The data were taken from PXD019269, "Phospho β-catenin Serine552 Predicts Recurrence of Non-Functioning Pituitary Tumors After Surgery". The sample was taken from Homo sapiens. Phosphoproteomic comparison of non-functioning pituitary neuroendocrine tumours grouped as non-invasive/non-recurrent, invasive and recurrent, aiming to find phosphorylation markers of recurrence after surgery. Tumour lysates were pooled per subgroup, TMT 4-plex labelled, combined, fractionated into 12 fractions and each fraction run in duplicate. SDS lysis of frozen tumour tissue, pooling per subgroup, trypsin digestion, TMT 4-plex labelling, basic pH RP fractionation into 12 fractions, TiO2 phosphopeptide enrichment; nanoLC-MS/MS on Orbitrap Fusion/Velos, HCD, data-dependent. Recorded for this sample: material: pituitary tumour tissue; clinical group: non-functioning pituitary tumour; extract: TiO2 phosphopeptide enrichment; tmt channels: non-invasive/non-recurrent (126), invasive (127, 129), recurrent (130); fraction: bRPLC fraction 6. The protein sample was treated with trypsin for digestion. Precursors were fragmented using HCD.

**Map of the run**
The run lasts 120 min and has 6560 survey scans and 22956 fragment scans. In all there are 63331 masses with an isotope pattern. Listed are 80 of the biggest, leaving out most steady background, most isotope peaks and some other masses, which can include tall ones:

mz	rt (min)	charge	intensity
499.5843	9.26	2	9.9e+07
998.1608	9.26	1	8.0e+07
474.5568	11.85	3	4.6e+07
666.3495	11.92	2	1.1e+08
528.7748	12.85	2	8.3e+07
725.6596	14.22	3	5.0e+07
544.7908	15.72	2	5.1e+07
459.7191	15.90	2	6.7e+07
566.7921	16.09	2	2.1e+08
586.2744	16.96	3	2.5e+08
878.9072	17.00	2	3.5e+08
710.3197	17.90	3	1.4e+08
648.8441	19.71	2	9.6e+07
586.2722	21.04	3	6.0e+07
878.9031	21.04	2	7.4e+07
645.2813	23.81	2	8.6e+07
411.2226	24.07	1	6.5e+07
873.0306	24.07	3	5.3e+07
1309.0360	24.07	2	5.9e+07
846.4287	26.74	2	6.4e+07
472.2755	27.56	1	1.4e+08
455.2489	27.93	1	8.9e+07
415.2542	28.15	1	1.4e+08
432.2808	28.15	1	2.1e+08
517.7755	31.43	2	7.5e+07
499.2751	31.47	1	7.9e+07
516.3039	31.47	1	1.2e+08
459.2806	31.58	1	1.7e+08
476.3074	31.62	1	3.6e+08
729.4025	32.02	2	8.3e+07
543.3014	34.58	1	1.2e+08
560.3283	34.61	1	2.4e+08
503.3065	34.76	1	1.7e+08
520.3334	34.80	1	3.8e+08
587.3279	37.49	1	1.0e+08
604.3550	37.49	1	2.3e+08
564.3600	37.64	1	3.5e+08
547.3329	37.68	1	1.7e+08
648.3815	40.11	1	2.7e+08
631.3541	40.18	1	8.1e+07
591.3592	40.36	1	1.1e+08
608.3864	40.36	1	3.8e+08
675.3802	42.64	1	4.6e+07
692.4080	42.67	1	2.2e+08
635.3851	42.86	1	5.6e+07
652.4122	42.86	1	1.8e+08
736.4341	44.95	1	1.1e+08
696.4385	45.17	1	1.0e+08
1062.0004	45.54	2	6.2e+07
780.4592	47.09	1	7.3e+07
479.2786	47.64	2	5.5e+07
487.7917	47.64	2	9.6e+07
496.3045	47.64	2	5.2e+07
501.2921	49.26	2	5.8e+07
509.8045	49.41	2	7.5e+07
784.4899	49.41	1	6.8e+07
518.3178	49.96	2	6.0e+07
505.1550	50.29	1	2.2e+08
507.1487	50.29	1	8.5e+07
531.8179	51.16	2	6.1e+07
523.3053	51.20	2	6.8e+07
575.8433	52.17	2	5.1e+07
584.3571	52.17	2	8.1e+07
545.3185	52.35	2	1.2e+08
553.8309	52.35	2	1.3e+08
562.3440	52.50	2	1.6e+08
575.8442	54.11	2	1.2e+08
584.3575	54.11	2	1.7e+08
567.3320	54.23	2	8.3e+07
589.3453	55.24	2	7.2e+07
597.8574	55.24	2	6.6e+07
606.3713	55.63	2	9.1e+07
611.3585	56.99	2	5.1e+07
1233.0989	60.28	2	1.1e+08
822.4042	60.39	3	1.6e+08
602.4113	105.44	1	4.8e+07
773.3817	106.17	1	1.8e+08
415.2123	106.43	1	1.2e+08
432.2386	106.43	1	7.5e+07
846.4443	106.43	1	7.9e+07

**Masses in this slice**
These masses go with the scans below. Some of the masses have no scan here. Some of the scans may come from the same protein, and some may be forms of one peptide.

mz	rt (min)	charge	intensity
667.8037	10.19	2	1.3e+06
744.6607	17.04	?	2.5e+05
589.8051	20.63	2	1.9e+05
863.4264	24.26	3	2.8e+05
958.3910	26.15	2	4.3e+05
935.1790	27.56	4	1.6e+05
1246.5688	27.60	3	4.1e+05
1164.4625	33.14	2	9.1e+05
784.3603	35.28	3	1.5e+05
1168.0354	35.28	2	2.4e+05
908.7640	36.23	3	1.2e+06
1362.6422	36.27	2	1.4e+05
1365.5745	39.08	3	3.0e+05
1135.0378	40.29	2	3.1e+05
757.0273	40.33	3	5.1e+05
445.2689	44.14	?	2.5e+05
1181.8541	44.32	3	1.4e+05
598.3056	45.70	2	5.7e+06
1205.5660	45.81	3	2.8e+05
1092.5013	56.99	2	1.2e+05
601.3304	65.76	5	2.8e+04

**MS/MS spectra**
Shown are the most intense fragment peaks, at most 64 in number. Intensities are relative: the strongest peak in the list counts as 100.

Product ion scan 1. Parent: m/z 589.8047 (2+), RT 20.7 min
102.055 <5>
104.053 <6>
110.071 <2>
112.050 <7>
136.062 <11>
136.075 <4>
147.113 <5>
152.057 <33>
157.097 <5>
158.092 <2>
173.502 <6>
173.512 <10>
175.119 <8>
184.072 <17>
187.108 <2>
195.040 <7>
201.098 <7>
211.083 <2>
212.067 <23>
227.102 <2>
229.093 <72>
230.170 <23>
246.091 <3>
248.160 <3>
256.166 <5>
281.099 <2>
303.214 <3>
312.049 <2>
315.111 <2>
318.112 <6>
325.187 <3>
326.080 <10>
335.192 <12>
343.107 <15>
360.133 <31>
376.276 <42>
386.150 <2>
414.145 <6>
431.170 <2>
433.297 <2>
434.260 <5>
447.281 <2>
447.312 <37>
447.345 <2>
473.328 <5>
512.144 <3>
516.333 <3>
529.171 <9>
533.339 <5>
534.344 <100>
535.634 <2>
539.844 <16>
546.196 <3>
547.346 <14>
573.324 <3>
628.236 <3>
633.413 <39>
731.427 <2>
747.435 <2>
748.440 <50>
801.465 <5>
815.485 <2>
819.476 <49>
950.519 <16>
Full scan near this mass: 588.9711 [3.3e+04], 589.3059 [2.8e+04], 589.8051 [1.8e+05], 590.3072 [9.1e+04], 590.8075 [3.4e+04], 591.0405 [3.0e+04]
Peptide candidates: {"NNMADVSAK(tmt)": "firm, 99%"}
From: RUS family member 1 (RUSF1, Q96GQ5)
Matched peaks:
104.053 Imm-M
187.108 VS internal
201.098 a2
211.083 b2-H2O
212.067 b2-NH3
229.093 b2
230.170 intact tag
246.091 NM internal
318.112 MAD internal
343.107 b3-NH3
360.133 b3
376.276 y1
414.145 b4-NH3
431.170 b4
447.312 y2
516.333 y3-H2O
529.171 b5-NH3
534.344 y3
546.196 b5
628.236 b6-NH3
633.413 y4
748.440 y5
801.465 y6-H2O
819.476 y6
950.519 y7

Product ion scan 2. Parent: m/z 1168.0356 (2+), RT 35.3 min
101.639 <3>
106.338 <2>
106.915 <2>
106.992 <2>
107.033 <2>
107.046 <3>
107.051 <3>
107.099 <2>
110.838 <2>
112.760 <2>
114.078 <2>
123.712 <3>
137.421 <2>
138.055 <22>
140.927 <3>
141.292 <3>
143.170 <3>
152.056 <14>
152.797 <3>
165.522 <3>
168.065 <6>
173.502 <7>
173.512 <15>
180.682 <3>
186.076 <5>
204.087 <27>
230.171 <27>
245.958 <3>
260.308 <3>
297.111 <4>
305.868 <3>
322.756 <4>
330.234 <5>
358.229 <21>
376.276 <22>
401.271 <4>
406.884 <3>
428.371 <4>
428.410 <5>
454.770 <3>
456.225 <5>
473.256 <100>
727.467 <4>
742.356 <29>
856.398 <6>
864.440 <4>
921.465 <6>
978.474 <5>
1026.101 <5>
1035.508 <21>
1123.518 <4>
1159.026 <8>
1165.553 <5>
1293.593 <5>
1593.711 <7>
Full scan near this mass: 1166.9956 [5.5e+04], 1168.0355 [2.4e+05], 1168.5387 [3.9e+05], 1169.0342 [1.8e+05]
Peptide candidates: {"(tmt)-QDPGDNWEEGGGGGGGMEK(tmt)": "firm, 99%"}
From: Protein CDV3 homolog (CDV3, Q9UKY7)
Matched peaks:
230.171 intact tag
330.234 a1
358.229 b1
376.276 y1
456.225 b2-NH3
473.256 b2
742.356 b5
856.398 b6
864.440 y7
921.465 y8
1035.508 y10
1159.026 precursor-H2O^2
1293.593 y12
1593.711 y14

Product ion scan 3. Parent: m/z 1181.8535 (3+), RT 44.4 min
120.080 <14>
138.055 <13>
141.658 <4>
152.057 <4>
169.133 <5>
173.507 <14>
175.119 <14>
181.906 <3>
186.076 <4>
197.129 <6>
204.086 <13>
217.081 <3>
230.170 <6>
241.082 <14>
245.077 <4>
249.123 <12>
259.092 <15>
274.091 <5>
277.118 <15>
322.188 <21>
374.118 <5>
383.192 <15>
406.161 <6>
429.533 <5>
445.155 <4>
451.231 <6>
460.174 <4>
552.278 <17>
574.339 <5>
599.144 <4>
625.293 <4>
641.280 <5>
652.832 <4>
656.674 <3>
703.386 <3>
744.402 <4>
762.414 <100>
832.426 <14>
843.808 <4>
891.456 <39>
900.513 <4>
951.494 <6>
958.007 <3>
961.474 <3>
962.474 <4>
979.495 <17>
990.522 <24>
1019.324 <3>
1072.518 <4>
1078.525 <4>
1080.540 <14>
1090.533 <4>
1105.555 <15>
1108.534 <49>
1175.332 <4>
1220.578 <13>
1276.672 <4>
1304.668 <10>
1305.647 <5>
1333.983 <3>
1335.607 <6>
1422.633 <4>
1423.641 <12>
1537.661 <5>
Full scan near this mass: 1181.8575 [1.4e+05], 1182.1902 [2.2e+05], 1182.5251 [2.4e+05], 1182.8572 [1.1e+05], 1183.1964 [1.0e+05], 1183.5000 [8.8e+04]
Peptide candidates: {"FEEESK(tmt)EPVADEEEEDSDDDVEPITEFR": "firm, 99%"}
From: Methylosome subunit pICln (CLNS1A, P54105)
Matched peaks:
120.080 Imm-F
169.133 PV-CO internal
175.119 y1
197.129 PV internal
217.081 ES internal
230.170 intact tag
241.082 EE-H2O internal
245.077 DE internal
249.123 a2
259.092 EE internal
277.118 b2
322.188 y2
374.118 DEE internal
383.192 PVAD internal
406.161 b3
445.155 ADEE internal
451.231 y3
552.278 y4
574.339 ESK(tmt) internal
641.280 PVADEE internal
652.832 b9^2
703.386 EESK(tmt) internal
744.402 y6-H2O
762.414 y6
891.456 y7
951.494 a6
961.474 b6-H2O
962.474 b6-NH3
979.495 b6
990.522 y8
1080.540 a7
1090.533 b7-H2O
1105.555 y9
1108.534 b7
1220.578 y10
1304.668 b9
1335.607 y11
1422.633 y12
1537.661 y13

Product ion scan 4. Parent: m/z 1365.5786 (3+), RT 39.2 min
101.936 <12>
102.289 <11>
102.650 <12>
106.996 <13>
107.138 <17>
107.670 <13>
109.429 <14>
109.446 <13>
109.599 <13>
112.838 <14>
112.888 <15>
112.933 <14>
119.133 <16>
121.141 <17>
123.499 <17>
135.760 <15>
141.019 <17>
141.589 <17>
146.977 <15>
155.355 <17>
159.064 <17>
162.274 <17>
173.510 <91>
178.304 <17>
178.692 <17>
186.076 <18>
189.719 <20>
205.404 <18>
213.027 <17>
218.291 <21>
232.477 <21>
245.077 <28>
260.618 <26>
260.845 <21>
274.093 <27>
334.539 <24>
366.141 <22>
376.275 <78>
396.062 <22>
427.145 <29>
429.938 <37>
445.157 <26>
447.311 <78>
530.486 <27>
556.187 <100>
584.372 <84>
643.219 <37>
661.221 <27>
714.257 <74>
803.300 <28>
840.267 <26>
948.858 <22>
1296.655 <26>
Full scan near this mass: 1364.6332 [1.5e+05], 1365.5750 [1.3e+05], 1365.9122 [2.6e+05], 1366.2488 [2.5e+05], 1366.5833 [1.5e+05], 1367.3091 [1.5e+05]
Peptide candidates: {"(ac)-AEDSESAASQQSLELDDQDTC(cam)GIDGDNEEETEHAK(tmt)": "tentative, 60%", "something else": "tentative, 40%"}
From: Glycylpeptide N-tetradecanoyltransferase 2 (NMT2, O60551), if the peptide is right
Matched peaks:
376.275 y1
427.145 b4-H2O
445.157 b4
447.311 y2
556.187 b5-H2O
584.372 y3
643.219 b6-H2O
661.221 b6
714.257 b7-H2O
803.300 b8

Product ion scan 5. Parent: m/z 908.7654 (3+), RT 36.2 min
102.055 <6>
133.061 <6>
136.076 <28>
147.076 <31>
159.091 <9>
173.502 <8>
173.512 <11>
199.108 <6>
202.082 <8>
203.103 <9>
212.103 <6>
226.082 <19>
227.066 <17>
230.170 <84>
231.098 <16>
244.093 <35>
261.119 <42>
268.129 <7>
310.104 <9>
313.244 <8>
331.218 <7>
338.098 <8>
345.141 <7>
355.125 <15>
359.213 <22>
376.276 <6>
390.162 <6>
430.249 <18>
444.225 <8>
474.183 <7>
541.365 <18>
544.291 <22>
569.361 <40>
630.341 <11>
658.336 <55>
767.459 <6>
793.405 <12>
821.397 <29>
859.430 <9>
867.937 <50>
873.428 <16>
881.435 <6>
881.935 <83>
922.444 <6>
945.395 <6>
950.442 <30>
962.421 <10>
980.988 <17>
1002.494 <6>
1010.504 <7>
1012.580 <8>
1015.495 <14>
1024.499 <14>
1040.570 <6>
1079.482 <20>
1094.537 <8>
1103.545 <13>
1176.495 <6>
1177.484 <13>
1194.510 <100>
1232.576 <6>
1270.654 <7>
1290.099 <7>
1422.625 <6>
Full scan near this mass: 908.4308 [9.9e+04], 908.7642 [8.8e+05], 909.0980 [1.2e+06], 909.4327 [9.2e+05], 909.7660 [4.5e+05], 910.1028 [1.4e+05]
Peptide candidates: {"(tmt)-EANNYEEDPNK(tmt)PTSWTENQ": "firm, 99%"}
From: Secretogranin-3 (SCG3, Q8WXD2)
Matched peaks:
102.055 Imm-E
136.076 Imm-Y
147.076 y1
159.091 Imm-W
199.108 PT internal
203.103 TE-CO internal
212.103 PN internal
230.170 intact tag
231.098 TE internal
244.093 y2-NH3
261.119 y2
331.218 a1
345.141 TEN internal
359.213 b1
390.162 y3
430.249 b2
474.183 y4-NH3
544.291 b3
569.361 PNK(tmt) internal
630.341 a4
658.336 b4
767.459 PNK(tmt)PT internal
793.405 a5
821.397 b5
873.428 b11-NH3^2
881.935 b11^2
922.444 a6
945.395 y8-NH3
950.442 b6
962.421 y8
980.988 b13^2
1015.495 b14-H2O^2
1024.499 b14^2
1079.482 b7
1176.495 b8-H2O
1177.484 b8-NH3
1194.510 b8
1232.576 b17^2

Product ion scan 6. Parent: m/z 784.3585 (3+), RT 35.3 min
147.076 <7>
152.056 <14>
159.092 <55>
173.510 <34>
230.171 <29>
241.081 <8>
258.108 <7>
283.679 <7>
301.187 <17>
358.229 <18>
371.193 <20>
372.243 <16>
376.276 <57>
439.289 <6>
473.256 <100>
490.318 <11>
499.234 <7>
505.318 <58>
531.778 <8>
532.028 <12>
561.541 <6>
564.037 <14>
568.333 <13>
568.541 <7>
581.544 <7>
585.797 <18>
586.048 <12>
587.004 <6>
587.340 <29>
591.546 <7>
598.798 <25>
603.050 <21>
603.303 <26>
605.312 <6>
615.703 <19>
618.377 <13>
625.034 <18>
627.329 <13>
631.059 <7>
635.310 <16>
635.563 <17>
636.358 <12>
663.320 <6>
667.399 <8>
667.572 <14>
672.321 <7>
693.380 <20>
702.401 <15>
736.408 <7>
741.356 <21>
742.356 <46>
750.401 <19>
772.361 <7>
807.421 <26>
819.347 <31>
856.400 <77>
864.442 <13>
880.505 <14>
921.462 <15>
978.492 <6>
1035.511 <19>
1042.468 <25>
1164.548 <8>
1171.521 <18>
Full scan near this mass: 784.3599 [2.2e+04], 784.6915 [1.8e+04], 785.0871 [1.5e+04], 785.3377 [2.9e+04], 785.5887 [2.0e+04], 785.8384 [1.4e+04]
Against scan 2, this peptide measures about 16.00 Da heavier. Recurring here: that scan's b1, b2, b5, b6, y1, y7, y8 and y10.
Peptide candidates: {"(tmt)-QDPGDNW(ox)EEGGGGGGGMEK(tmt)": "firm, 99%"}
From: Protein CDV3 homolog (CDV3, Q9UKY7)
Matched peaks:
159.092 Imm-W
230.171 intact tag
358.229 b1
376.276 y1
473.256 b2
505.318 y2
627.329 b4
636.358 y3
693.380 y4
742.356 b5
750.401 y5
807.421 y6
856.400 b6
864.442 y7
921.462 y8
978.492 y9
1035.511 y10
1164.548 y11

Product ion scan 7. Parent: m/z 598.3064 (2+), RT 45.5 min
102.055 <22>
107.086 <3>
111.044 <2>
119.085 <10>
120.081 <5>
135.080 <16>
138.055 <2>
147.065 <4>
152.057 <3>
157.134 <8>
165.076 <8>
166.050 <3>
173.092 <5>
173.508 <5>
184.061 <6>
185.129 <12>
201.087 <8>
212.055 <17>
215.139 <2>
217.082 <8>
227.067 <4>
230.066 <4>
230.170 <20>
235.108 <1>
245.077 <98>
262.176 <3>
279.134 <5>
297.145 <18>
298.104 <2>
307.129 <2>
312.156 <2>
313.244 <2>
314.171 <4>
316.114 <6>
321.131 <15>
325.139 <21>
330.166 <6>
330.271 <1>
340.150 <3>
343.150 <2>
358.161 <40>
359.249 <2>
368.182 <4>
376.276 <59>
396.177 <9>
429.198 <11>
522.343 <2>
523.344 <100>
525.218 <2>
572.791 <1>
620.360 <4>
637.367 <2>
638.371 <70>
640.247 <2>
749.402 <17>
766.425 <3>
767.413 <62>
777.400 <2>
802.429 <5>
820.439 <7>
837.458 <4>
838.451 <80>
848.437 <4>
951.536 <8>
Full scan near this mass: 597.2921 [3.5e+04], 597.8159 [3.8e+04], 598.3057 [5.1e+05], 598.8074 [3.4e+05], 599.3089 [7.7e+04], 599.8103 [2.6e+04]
Peptide candidates: not identified

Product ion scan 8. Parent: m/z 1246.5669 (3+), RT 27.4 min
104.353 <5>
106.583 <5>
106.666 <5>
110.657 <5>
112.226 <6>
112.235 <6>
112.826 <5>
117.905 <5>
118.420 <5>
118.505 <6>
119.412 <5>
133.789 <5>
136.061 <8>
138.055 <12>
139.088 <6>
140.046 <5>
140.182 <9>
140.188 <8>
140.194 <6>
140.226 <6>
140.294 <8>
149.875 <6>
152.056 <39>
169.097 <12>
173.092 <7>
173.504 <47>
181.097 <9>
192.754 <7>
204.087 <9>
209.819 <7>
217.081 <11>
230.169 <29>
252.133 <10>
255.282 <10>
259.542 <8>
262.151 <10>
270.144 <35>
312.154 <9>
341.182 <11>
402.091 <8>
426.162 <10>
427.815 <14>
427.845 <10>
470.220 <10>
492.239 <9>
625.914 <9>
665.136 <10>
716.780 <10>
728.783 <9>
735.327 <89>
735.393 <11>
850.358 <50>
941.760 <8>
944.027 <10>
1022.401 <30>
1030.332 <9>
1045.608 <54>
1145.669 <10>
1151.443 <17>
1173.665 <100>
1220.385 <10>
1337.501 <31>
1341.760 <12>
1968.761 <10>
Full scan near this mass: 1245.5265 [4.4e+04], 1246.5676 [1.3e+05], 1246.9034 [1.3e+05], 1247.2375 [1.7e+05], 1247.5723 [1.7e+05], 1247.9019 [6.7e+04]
Peptide candidates: {"LSESSALK(tmt)QPATPTAAESSEGEGEEGDDGGETESR": "good, 90%"}
From: ATPase WRNIP1 (WRNIP1, Q96S55)
Matched peaks:
169.097 PA internal
173.092 AT internal
217.081 SE internal
230.169 intact tag
252.133 PAT-H2O internal
262.151 y2
270.144 PAT internal
312.154 b3-H2O
341.182 PTAA internal
492.239 y4
735.327 y7
850.358 y8
1022.401 y10
1045.608 b8
1145.669 a9
1151.443 y11
1173.665 b9
1337.501 y13
1341.760 b11

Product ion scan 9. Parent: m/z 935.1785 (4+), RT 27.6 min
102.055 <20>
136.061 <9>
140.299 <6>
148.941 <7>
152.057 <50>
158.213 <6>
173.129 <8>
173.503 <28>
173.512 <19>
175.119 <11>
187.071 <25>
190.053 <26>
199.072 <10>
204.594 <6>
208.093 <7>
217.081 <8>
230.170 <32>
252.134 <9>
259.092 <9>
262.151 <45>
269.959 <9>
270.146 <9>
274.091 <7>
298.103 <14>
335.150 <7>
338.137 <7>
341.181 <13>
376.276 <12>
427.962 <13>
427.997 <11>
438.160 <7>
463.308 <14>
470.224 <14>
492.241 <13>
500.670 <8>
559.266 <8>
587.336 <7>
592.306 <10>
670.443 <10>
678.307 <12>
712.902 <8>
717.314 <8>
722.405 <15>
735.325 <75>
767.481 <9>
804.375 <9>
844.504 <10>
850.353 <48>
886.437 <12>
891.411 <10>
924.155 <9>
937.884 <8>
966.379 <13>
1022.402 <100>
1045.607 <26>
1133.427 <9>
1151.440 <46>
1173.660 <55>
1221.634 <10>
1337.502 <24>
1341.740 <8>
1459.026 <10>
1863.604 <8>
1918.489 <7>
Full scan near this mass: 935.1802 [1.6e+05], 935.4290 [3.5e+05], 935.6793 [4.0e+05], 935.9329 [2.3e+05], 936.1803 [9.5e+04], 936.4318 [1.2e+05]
The same neutral mass as scan 8, in a different charge state and at about the same time. The peaks in common include that scan's b11, y2, y4, y7, y8, y10, y11 and y13.
Peptide candidates: {"LSESSALK(tmt)QPATPTAAESSEGEGEEGDDGGETESR": "good, 90%"}
From: ATPase WRNIP1 (WRNIP1, Q96S55)
Matched peaks:
102.055 Imm-E
173.129 a2
175.119 y1
187.071 EG internal
199.072 SE-H2O internal
217.081 SE internal
230.170 intact tag
252.134 PAT-H2O internal
259.092 EE internal
262.151 y2
270.146 PAT internal
341.181 PTAA internal
470.224 PTAAE internal
492.241 y4
587.336 b9^2
670.443 ALK(tmt)Q internal
678.307 y6
712.902 b12-H2O^2
717.314 y7-H2O
735.325 y7
850.353 y8
1022.402 y10
1045.607 b8
1133.427 y11-H2O
1151.440 y11
1173.660 b9
1337.502 y13
1341.740 b11

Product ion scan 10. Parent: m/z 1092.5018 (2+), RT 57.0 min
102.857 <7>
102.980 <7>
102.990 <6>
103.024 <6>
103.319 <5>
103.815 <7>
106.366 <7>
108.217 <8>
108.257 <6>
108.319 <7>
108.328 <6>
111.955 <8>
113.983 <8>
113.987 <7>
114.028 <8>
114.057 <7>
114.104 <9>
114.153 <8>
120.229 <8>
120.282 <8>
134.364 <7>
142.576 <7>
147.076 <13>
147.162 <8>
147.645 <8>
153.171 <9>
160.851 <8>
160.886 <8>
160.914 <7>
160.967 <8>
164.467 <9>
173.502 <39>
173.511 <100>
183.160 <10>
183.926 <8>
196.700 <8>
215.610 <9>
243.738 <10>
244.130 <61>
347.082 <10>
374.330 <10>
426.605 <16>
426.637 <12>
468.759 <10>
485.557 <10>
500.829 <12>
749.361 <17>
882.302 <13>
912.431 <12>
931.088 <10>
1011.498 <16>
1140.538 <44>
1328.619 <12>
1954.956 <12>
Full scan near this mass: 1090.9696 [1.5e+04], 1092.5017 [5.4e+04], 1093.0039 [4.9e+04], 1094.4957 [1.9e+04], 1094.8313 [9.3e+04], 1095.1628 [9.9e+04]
Peptide candidates: {"(tmt)-DFQEYVEPGEDFPASPQ": "fair, 80%", "something else": "speculative, 20%"}
From: Cytoplasmic dynein 1 light intermediate chain 1 (DYNC1LI1, Q9Y6G9), if the peptide is right
Matched peaks:
147.076 y1
244.130 y2
749.361 b4
912.431 b5
1011.498 b6
1140.538 b7

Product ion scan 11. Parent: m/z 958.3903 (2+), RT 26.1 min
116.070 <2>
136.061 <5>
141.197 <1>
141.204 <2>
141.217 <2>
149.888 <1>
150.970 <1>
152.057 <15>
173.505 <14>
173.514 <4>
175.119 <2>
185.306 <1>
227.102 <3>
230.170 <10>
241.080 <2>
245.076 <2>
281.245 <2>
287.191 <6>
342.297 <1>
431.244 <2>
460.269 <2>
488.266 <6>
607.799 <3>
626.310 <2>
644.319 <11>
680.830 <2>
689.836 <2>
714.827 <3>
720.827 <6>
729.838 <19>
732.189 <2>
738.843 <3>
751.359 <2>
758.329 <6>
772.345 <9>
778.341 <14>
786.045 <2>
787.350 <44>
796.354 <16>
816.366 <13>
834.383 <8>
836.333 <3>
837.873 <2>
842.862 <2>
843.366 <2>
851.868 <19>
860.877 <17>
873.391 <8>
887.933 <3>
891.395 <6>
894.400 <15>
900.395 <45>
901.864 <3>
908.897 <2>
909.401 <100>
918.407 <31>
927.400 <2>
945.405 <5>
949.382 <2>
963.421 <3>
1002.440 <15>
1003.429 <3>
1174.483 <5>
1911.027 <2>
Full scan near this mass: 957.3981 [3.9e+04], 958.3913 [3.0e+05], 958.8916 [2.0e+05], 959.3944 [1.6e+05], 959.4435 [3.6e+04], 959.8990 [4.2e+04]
Peptide candidates: {"(tmt)-GSGGS(ph)SGDELREDDEP": "tentative, 50%", "(tmt)-GSGGSS(ph)GDELREDDEP": "tentative, 50%"}
From: Hepatoma-derived growth factor-related protein 2 (HDGFL2, Q7Z4V5)
Matched peaks (best match):
116.070 y1
227.102 y2-H2O
230.170 intact tag
245.076 DE internal
287.191 b1
431.244 b3
460.269 a4
488.266 b4
607.799 b11-H3PO4^2
644.319 b6-H3PO4
729.838 b13-H3PO4^2
787.350 b14-H3PO4^2
816.366 b8-H3PO4
836.333 b14^2
851.868 b15-H3PO4^2
873.391 y7
909.401 precursor-H3PO4^2
945.405 b9-H3PO4
949.382 precursor-H2O^2
1002.440 y8
1174.483 y10

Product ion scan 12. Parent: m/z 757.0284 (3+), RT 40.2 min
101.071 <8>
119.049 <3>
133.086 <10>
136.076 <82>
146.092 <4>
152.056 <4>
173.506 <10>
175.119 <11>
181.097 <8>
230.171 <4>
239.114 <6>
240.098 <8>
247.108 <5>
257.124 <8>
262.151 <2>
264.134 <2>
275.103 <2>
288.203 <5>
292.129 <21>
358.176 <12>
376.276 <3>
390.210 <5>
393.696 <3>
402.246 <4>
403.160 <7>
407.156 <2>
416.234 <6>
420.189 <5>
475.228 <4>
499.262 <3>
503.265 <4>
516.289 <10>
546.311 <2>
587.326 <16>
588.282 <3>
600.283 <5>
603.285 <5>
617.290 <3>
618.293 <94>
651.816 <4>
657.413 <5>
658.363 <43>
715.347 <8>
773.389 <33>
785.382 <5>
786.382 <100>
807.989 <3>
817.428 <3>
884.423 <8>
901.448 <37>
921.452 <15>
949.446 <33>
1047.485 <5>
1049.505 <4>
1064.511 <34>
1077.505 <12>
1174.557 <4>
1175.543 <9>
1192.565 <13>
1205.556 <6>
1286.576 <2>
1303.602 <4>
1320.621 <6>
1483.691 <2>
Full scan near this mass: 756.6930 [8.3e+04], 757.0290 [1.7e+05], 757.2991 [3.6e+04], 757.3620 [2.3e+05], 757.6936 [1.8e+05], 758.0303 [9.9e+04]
Peptide candidates: {"(tmt)-GESDPAYQQYQDAANNLR": "firm, 99%"}
From: Protein disulfide-isomerase A4 (PDIA4, P13667)
Matched peaks:
101.071 Imm-Q
136.076 Imm-Y
175.119 y1
230.171 intact tag
257.124 QQ internal
264.134 YQ-CO internal
288.203 y2
292.129 YQ internal
402.246 y3
407.156 YQD internal
416.234 b2
420.189 YQQ internal
499.262 y4-NH3
503.265 b3
516.289 y4
587.326 y5
588.282 PAYQQ internal
600.283 b4-H2O
618.293 b4
651.816 y11-H2O^2
658.363 y6
715.347 b5
773.389 y7
786.382 b6
884.423 y8-NH3
901.448 y8
921.452 a7
949.446 b7
1047.485 y9-NH3
1049.505 a8
1064.511 y9
1077.505 b8
1174.557 y10-H2O
1175.543 y10-NH3
1192.565 y10
1205.556 b9
1303.602 y11-NH3
1320.621 y11
1483.691 y12

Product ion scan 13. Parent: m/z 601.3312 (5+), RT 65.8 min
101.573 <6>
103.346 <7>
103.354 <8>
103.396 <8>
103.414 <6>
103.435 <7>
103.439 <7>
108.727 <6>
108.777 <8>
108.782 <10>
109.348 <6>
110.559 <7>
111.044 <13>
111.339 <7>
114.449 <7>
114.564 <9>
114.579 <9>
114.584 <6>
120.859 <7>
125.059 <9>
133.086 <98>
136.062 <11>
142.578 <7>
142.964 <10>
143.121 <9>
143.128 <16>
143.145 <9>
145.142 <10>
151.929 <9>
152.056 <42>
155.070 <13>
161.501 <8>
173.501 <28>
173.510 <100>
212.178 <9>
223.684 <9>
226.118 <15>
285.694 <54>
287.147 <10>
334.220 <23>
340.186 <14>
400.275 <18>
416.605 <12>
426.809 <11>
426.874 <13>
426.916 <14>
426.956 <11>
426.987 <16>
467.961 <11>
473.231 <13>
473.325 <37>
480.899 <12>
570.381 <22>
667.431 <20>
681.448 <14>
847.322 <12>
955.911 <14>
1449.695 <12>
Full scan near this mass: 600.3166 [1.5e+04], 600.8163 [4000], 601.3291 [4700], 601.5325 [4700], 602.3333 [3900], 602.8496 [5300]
Peptide candidates: {"(tmt)-GIPLATGDTS(ph)PEPELLPGAPLPPPK(tmt)": "speculative, 35%", "(tmt)-GIPLAT(ph)GDTSPEPELLPGAPLPPPK(tmt)": "speculative, 15%", "(tmt)-GIPLATGDT(ph)SPEPELLPGAPLPPPK(tmt)": "speculative, 5%", "something else": "tentative, 45%"}
From: Eukaryotic translation initiation factor 3 subunit G (EIF3G, O75821), if the peptide is right
Matched peaks (best match):
226.118 PGA internal
285.694 y3^2
334.220 y4^2
340.186 PEL internal
400.275 b2
473.325 y2
570.381 y3
667.431 y4
681.448 b5

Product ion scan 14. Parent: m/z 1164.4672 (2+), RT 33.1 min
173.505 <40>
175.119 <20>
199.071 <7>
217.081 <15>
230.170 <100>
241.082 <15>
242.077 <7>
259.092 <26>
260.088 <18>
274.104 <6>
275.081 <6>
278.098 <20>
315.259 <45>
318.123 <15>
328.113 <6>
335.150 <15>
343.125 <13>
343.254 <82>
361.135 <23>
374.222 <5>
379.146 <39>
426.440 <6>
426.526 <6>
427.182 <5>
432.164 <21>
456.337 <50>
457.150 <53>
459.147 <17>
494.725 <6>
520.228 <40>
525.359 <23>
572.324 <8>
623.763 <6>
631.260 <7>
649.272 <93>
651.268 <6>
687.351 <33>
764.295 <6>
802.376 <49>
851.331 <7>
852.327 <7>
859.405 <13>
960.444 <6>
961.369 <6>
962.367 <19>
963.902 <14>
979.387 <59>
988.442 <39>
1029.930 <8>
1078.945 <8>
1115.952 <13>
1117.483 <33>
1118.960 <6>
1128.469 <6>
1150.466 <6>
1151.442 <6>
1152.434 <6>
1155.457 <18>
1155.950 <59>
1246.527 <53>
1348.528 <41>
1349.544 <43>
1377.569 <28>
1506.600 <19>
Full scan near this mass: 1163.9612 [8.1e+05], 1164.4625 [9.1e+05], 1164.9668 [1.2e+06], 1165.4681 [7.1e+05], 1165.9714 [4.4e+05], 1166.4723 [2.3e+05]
Peptide candidates: {"(tmt)-SGPTDDGEEEMEEDTVTNGS": "good, 90%"}
From: U2 small nuclear ribonucleoprotein A' (SNRPA1, P09661)
Matched peaks:
230.170 intact tag
260.088 y3-NH3
361.135 y4-NH3
374.222 b2
572.324 b4
687.351 b5
802.376 b6
859.405 b7
960.444 a8
988.442 b8
1117.483 b9
1246.527 b10
1377.569 b11
1506.600 b12

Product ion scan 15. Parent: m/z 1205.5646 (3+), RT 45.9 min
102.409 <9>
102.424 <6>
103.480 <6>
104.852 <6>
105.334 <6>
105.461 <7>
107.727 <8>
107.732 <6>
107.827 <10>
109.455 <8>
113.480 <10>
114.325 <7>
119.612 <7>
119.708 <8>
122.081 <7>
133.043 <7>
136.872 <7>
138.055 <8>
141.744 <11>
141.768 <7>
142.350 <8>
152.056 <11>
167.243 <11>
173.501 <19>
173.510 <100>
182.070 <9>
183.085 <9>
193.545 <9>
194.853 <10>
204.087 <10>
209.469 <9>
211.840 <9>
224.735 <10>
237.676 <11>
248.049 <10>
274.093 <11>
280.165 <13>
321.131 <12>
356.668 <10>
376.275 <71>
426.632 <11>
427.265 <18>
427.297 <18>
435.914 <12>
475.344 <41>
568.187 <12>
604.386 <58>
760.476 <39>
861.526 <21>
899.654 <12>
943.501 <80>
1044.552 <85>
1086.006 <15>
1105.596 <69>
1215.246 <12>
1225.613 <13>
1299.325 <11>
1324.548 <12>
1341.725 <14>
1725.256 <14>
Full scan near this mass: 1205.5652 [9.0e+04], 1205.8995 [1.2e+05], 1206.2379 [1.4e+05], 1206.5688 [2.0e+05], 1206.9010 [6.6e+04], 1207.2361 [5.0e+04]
Peptide candidates: {"(tmt)-IQENTQTPTVQEES(ph)EEEEVDETGVEVK(tmt)": "good, 85%", "something else": "speculative, 15%"}
From: Nascent polypeptide-associated complex subunit alpha (NACA, Q13765) (or a close relative)
Matched peaks:
376.275 y1
475.344 y2
604.386 y3
760.476 y5
861.526 y6
943.501 b6
1044.552 b7
1105.596 y8
1341.725 b10

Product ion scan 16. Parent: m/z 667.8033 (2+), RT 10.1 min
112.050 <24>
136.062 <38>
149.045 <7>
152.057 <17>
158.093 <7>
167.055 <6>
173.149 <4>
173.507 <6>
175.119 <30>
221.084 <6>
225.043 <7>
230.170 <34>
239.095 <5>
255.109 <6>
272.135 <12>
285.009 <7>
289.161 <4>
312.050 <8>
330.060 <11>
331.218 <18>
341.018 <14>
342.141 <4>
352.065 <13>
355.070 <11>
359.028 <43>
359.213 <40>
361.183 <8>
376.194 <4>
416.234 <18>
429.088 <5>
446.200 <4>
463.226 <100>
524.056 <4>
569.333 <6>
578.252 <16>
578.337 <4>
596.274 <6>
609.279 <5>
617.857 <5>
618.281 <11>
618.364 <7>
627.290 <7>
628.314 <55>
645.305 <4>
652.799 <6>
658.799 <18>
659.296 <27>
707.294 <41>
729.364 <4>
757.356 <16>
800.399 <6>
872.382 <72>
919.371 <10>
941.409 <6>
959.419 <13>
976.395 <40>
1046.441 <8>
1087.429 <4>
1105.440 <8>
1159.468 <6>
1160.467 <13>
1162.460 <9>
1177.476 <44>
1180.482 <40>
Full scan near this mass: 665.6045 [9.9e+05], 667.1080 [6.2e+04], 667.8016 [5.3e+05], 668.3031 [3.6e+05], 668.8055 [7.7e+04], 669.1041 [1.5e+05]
Peptide candidates: {"(tmt)-EGPDEDSSNR": "firm, 99%"}
From: Protein disulfide-isomerase A4 (PDIA4, P13667)
Matched peaks:
158.093 y1-NH3
175.119 y1
230.170 intact tag
272.135 y2-NH3
289.161 y2
331.218 a1
359.213 b1
376.194 y3
416.234 b2
446.200 y4-NH3
463.226 y4
578.252 y5
628.314 b4
658.799 precursor-H2O^2
659.296 precursor-NH3^2
707.294 y6
729.364 a5
757.356 b5
872.382 b6
919.371 y8
941.409 b7-H2O
959.419 b7
976.395 y9
1046.441 b8

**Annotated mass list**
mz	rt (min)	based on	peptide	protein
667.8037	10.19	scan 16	(tmt)-EGPDEDSSNR	PDIA4
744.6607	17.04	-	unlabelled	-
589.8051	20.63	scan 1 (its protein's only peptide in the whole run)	NNMADVSAK(tmt)	RUSF1 (rests on one peptide)
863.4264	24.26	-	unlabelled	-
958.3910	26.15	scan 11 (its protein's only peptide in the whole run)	(tmt)-GSGGS(ph)SGDELREDDEP (site uncertain)	HDGFL2 (rests on one peptide)
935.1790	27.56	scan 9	LSESSALK(tmt)QPATPTAAESSEGEGEEGDDGGETESR	WRNIP1
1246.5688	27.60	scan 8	LSESSALK(tmt)QPATPTAAESSEGEGEEGDDGGETESR	WRNIP1
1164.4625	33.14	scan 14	(tmt)-SGPTDDGEEEMEEDTVTNGS	SNRPA1
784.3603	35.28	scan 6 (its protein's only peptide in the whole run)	(tmt)-QDPGDNW(ox)EEGGGGGGGMEK(tmt)	CDV3 (rests on one peptide)
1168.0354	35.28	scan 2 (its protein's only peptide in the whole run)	(tmt)-QDPGDNWEEGGGGGGGMEK(tmt)	CDV3 (rests on one peptide)
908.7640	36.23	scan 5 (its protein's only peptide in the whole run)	(tmt)-EANNYEEDPNK(tmt)PTSWTENQ	SCG3 (rests on one peptide)
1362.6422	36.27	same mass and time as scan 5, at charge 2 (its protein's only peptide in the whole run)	(tmt)-EANNYEEDPNK(tmt)PTSWTENQ	SCG3 (rests on one peptide)
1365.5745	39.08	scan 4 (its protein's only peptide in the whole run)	(ac)-AEDSESAASQQSLELDDQDTC(cam)GIDGDNEEETEHAK(tmt) (uncertain)	NMT2, if the peptide is right (rests on one peptide)
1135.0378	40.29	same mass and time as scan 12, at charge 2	(tmt)-GESDPAYQQYQDAANNLR	PDIA4
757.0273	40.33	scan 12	(tmt)-GESDPAYQQYQDAANNLR	PDIA4
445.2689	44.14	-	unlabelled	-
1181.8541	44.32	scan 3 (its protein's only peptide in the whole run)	FEEESK(tmt)EPVADEEEEDSDDDVEPITEFR	CLNS1A (rests on one peptide)
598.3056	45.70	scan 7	unlabelled	-
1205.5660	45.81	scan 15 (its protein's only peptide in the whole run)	(tmt)-IQENTQTPTVQEES(ph)EEEEVDETGVEVK(tmt)	NACA (or a close relative) (rests on one peptide)
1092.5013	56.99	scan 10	(tmt)-DFQEYVEPGEDFPASPQ (uncertain)	DYNC1LI1, if the peptide is right
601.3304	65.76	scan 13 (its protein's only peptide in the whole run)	(tmt)-GIPLATGDTS(ph)PEPELLPGAPLPPPK(tmt) (only a guess)	EIF3G, if the peptide is right (rests on one peptide)

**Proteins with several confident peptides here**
- Scans 12 and 16: 2 peptides of Protein disulfide-isomerase A4 (PDIA4, P13667). These scans cover residues 25-34 and 314-331 of its 645 residues.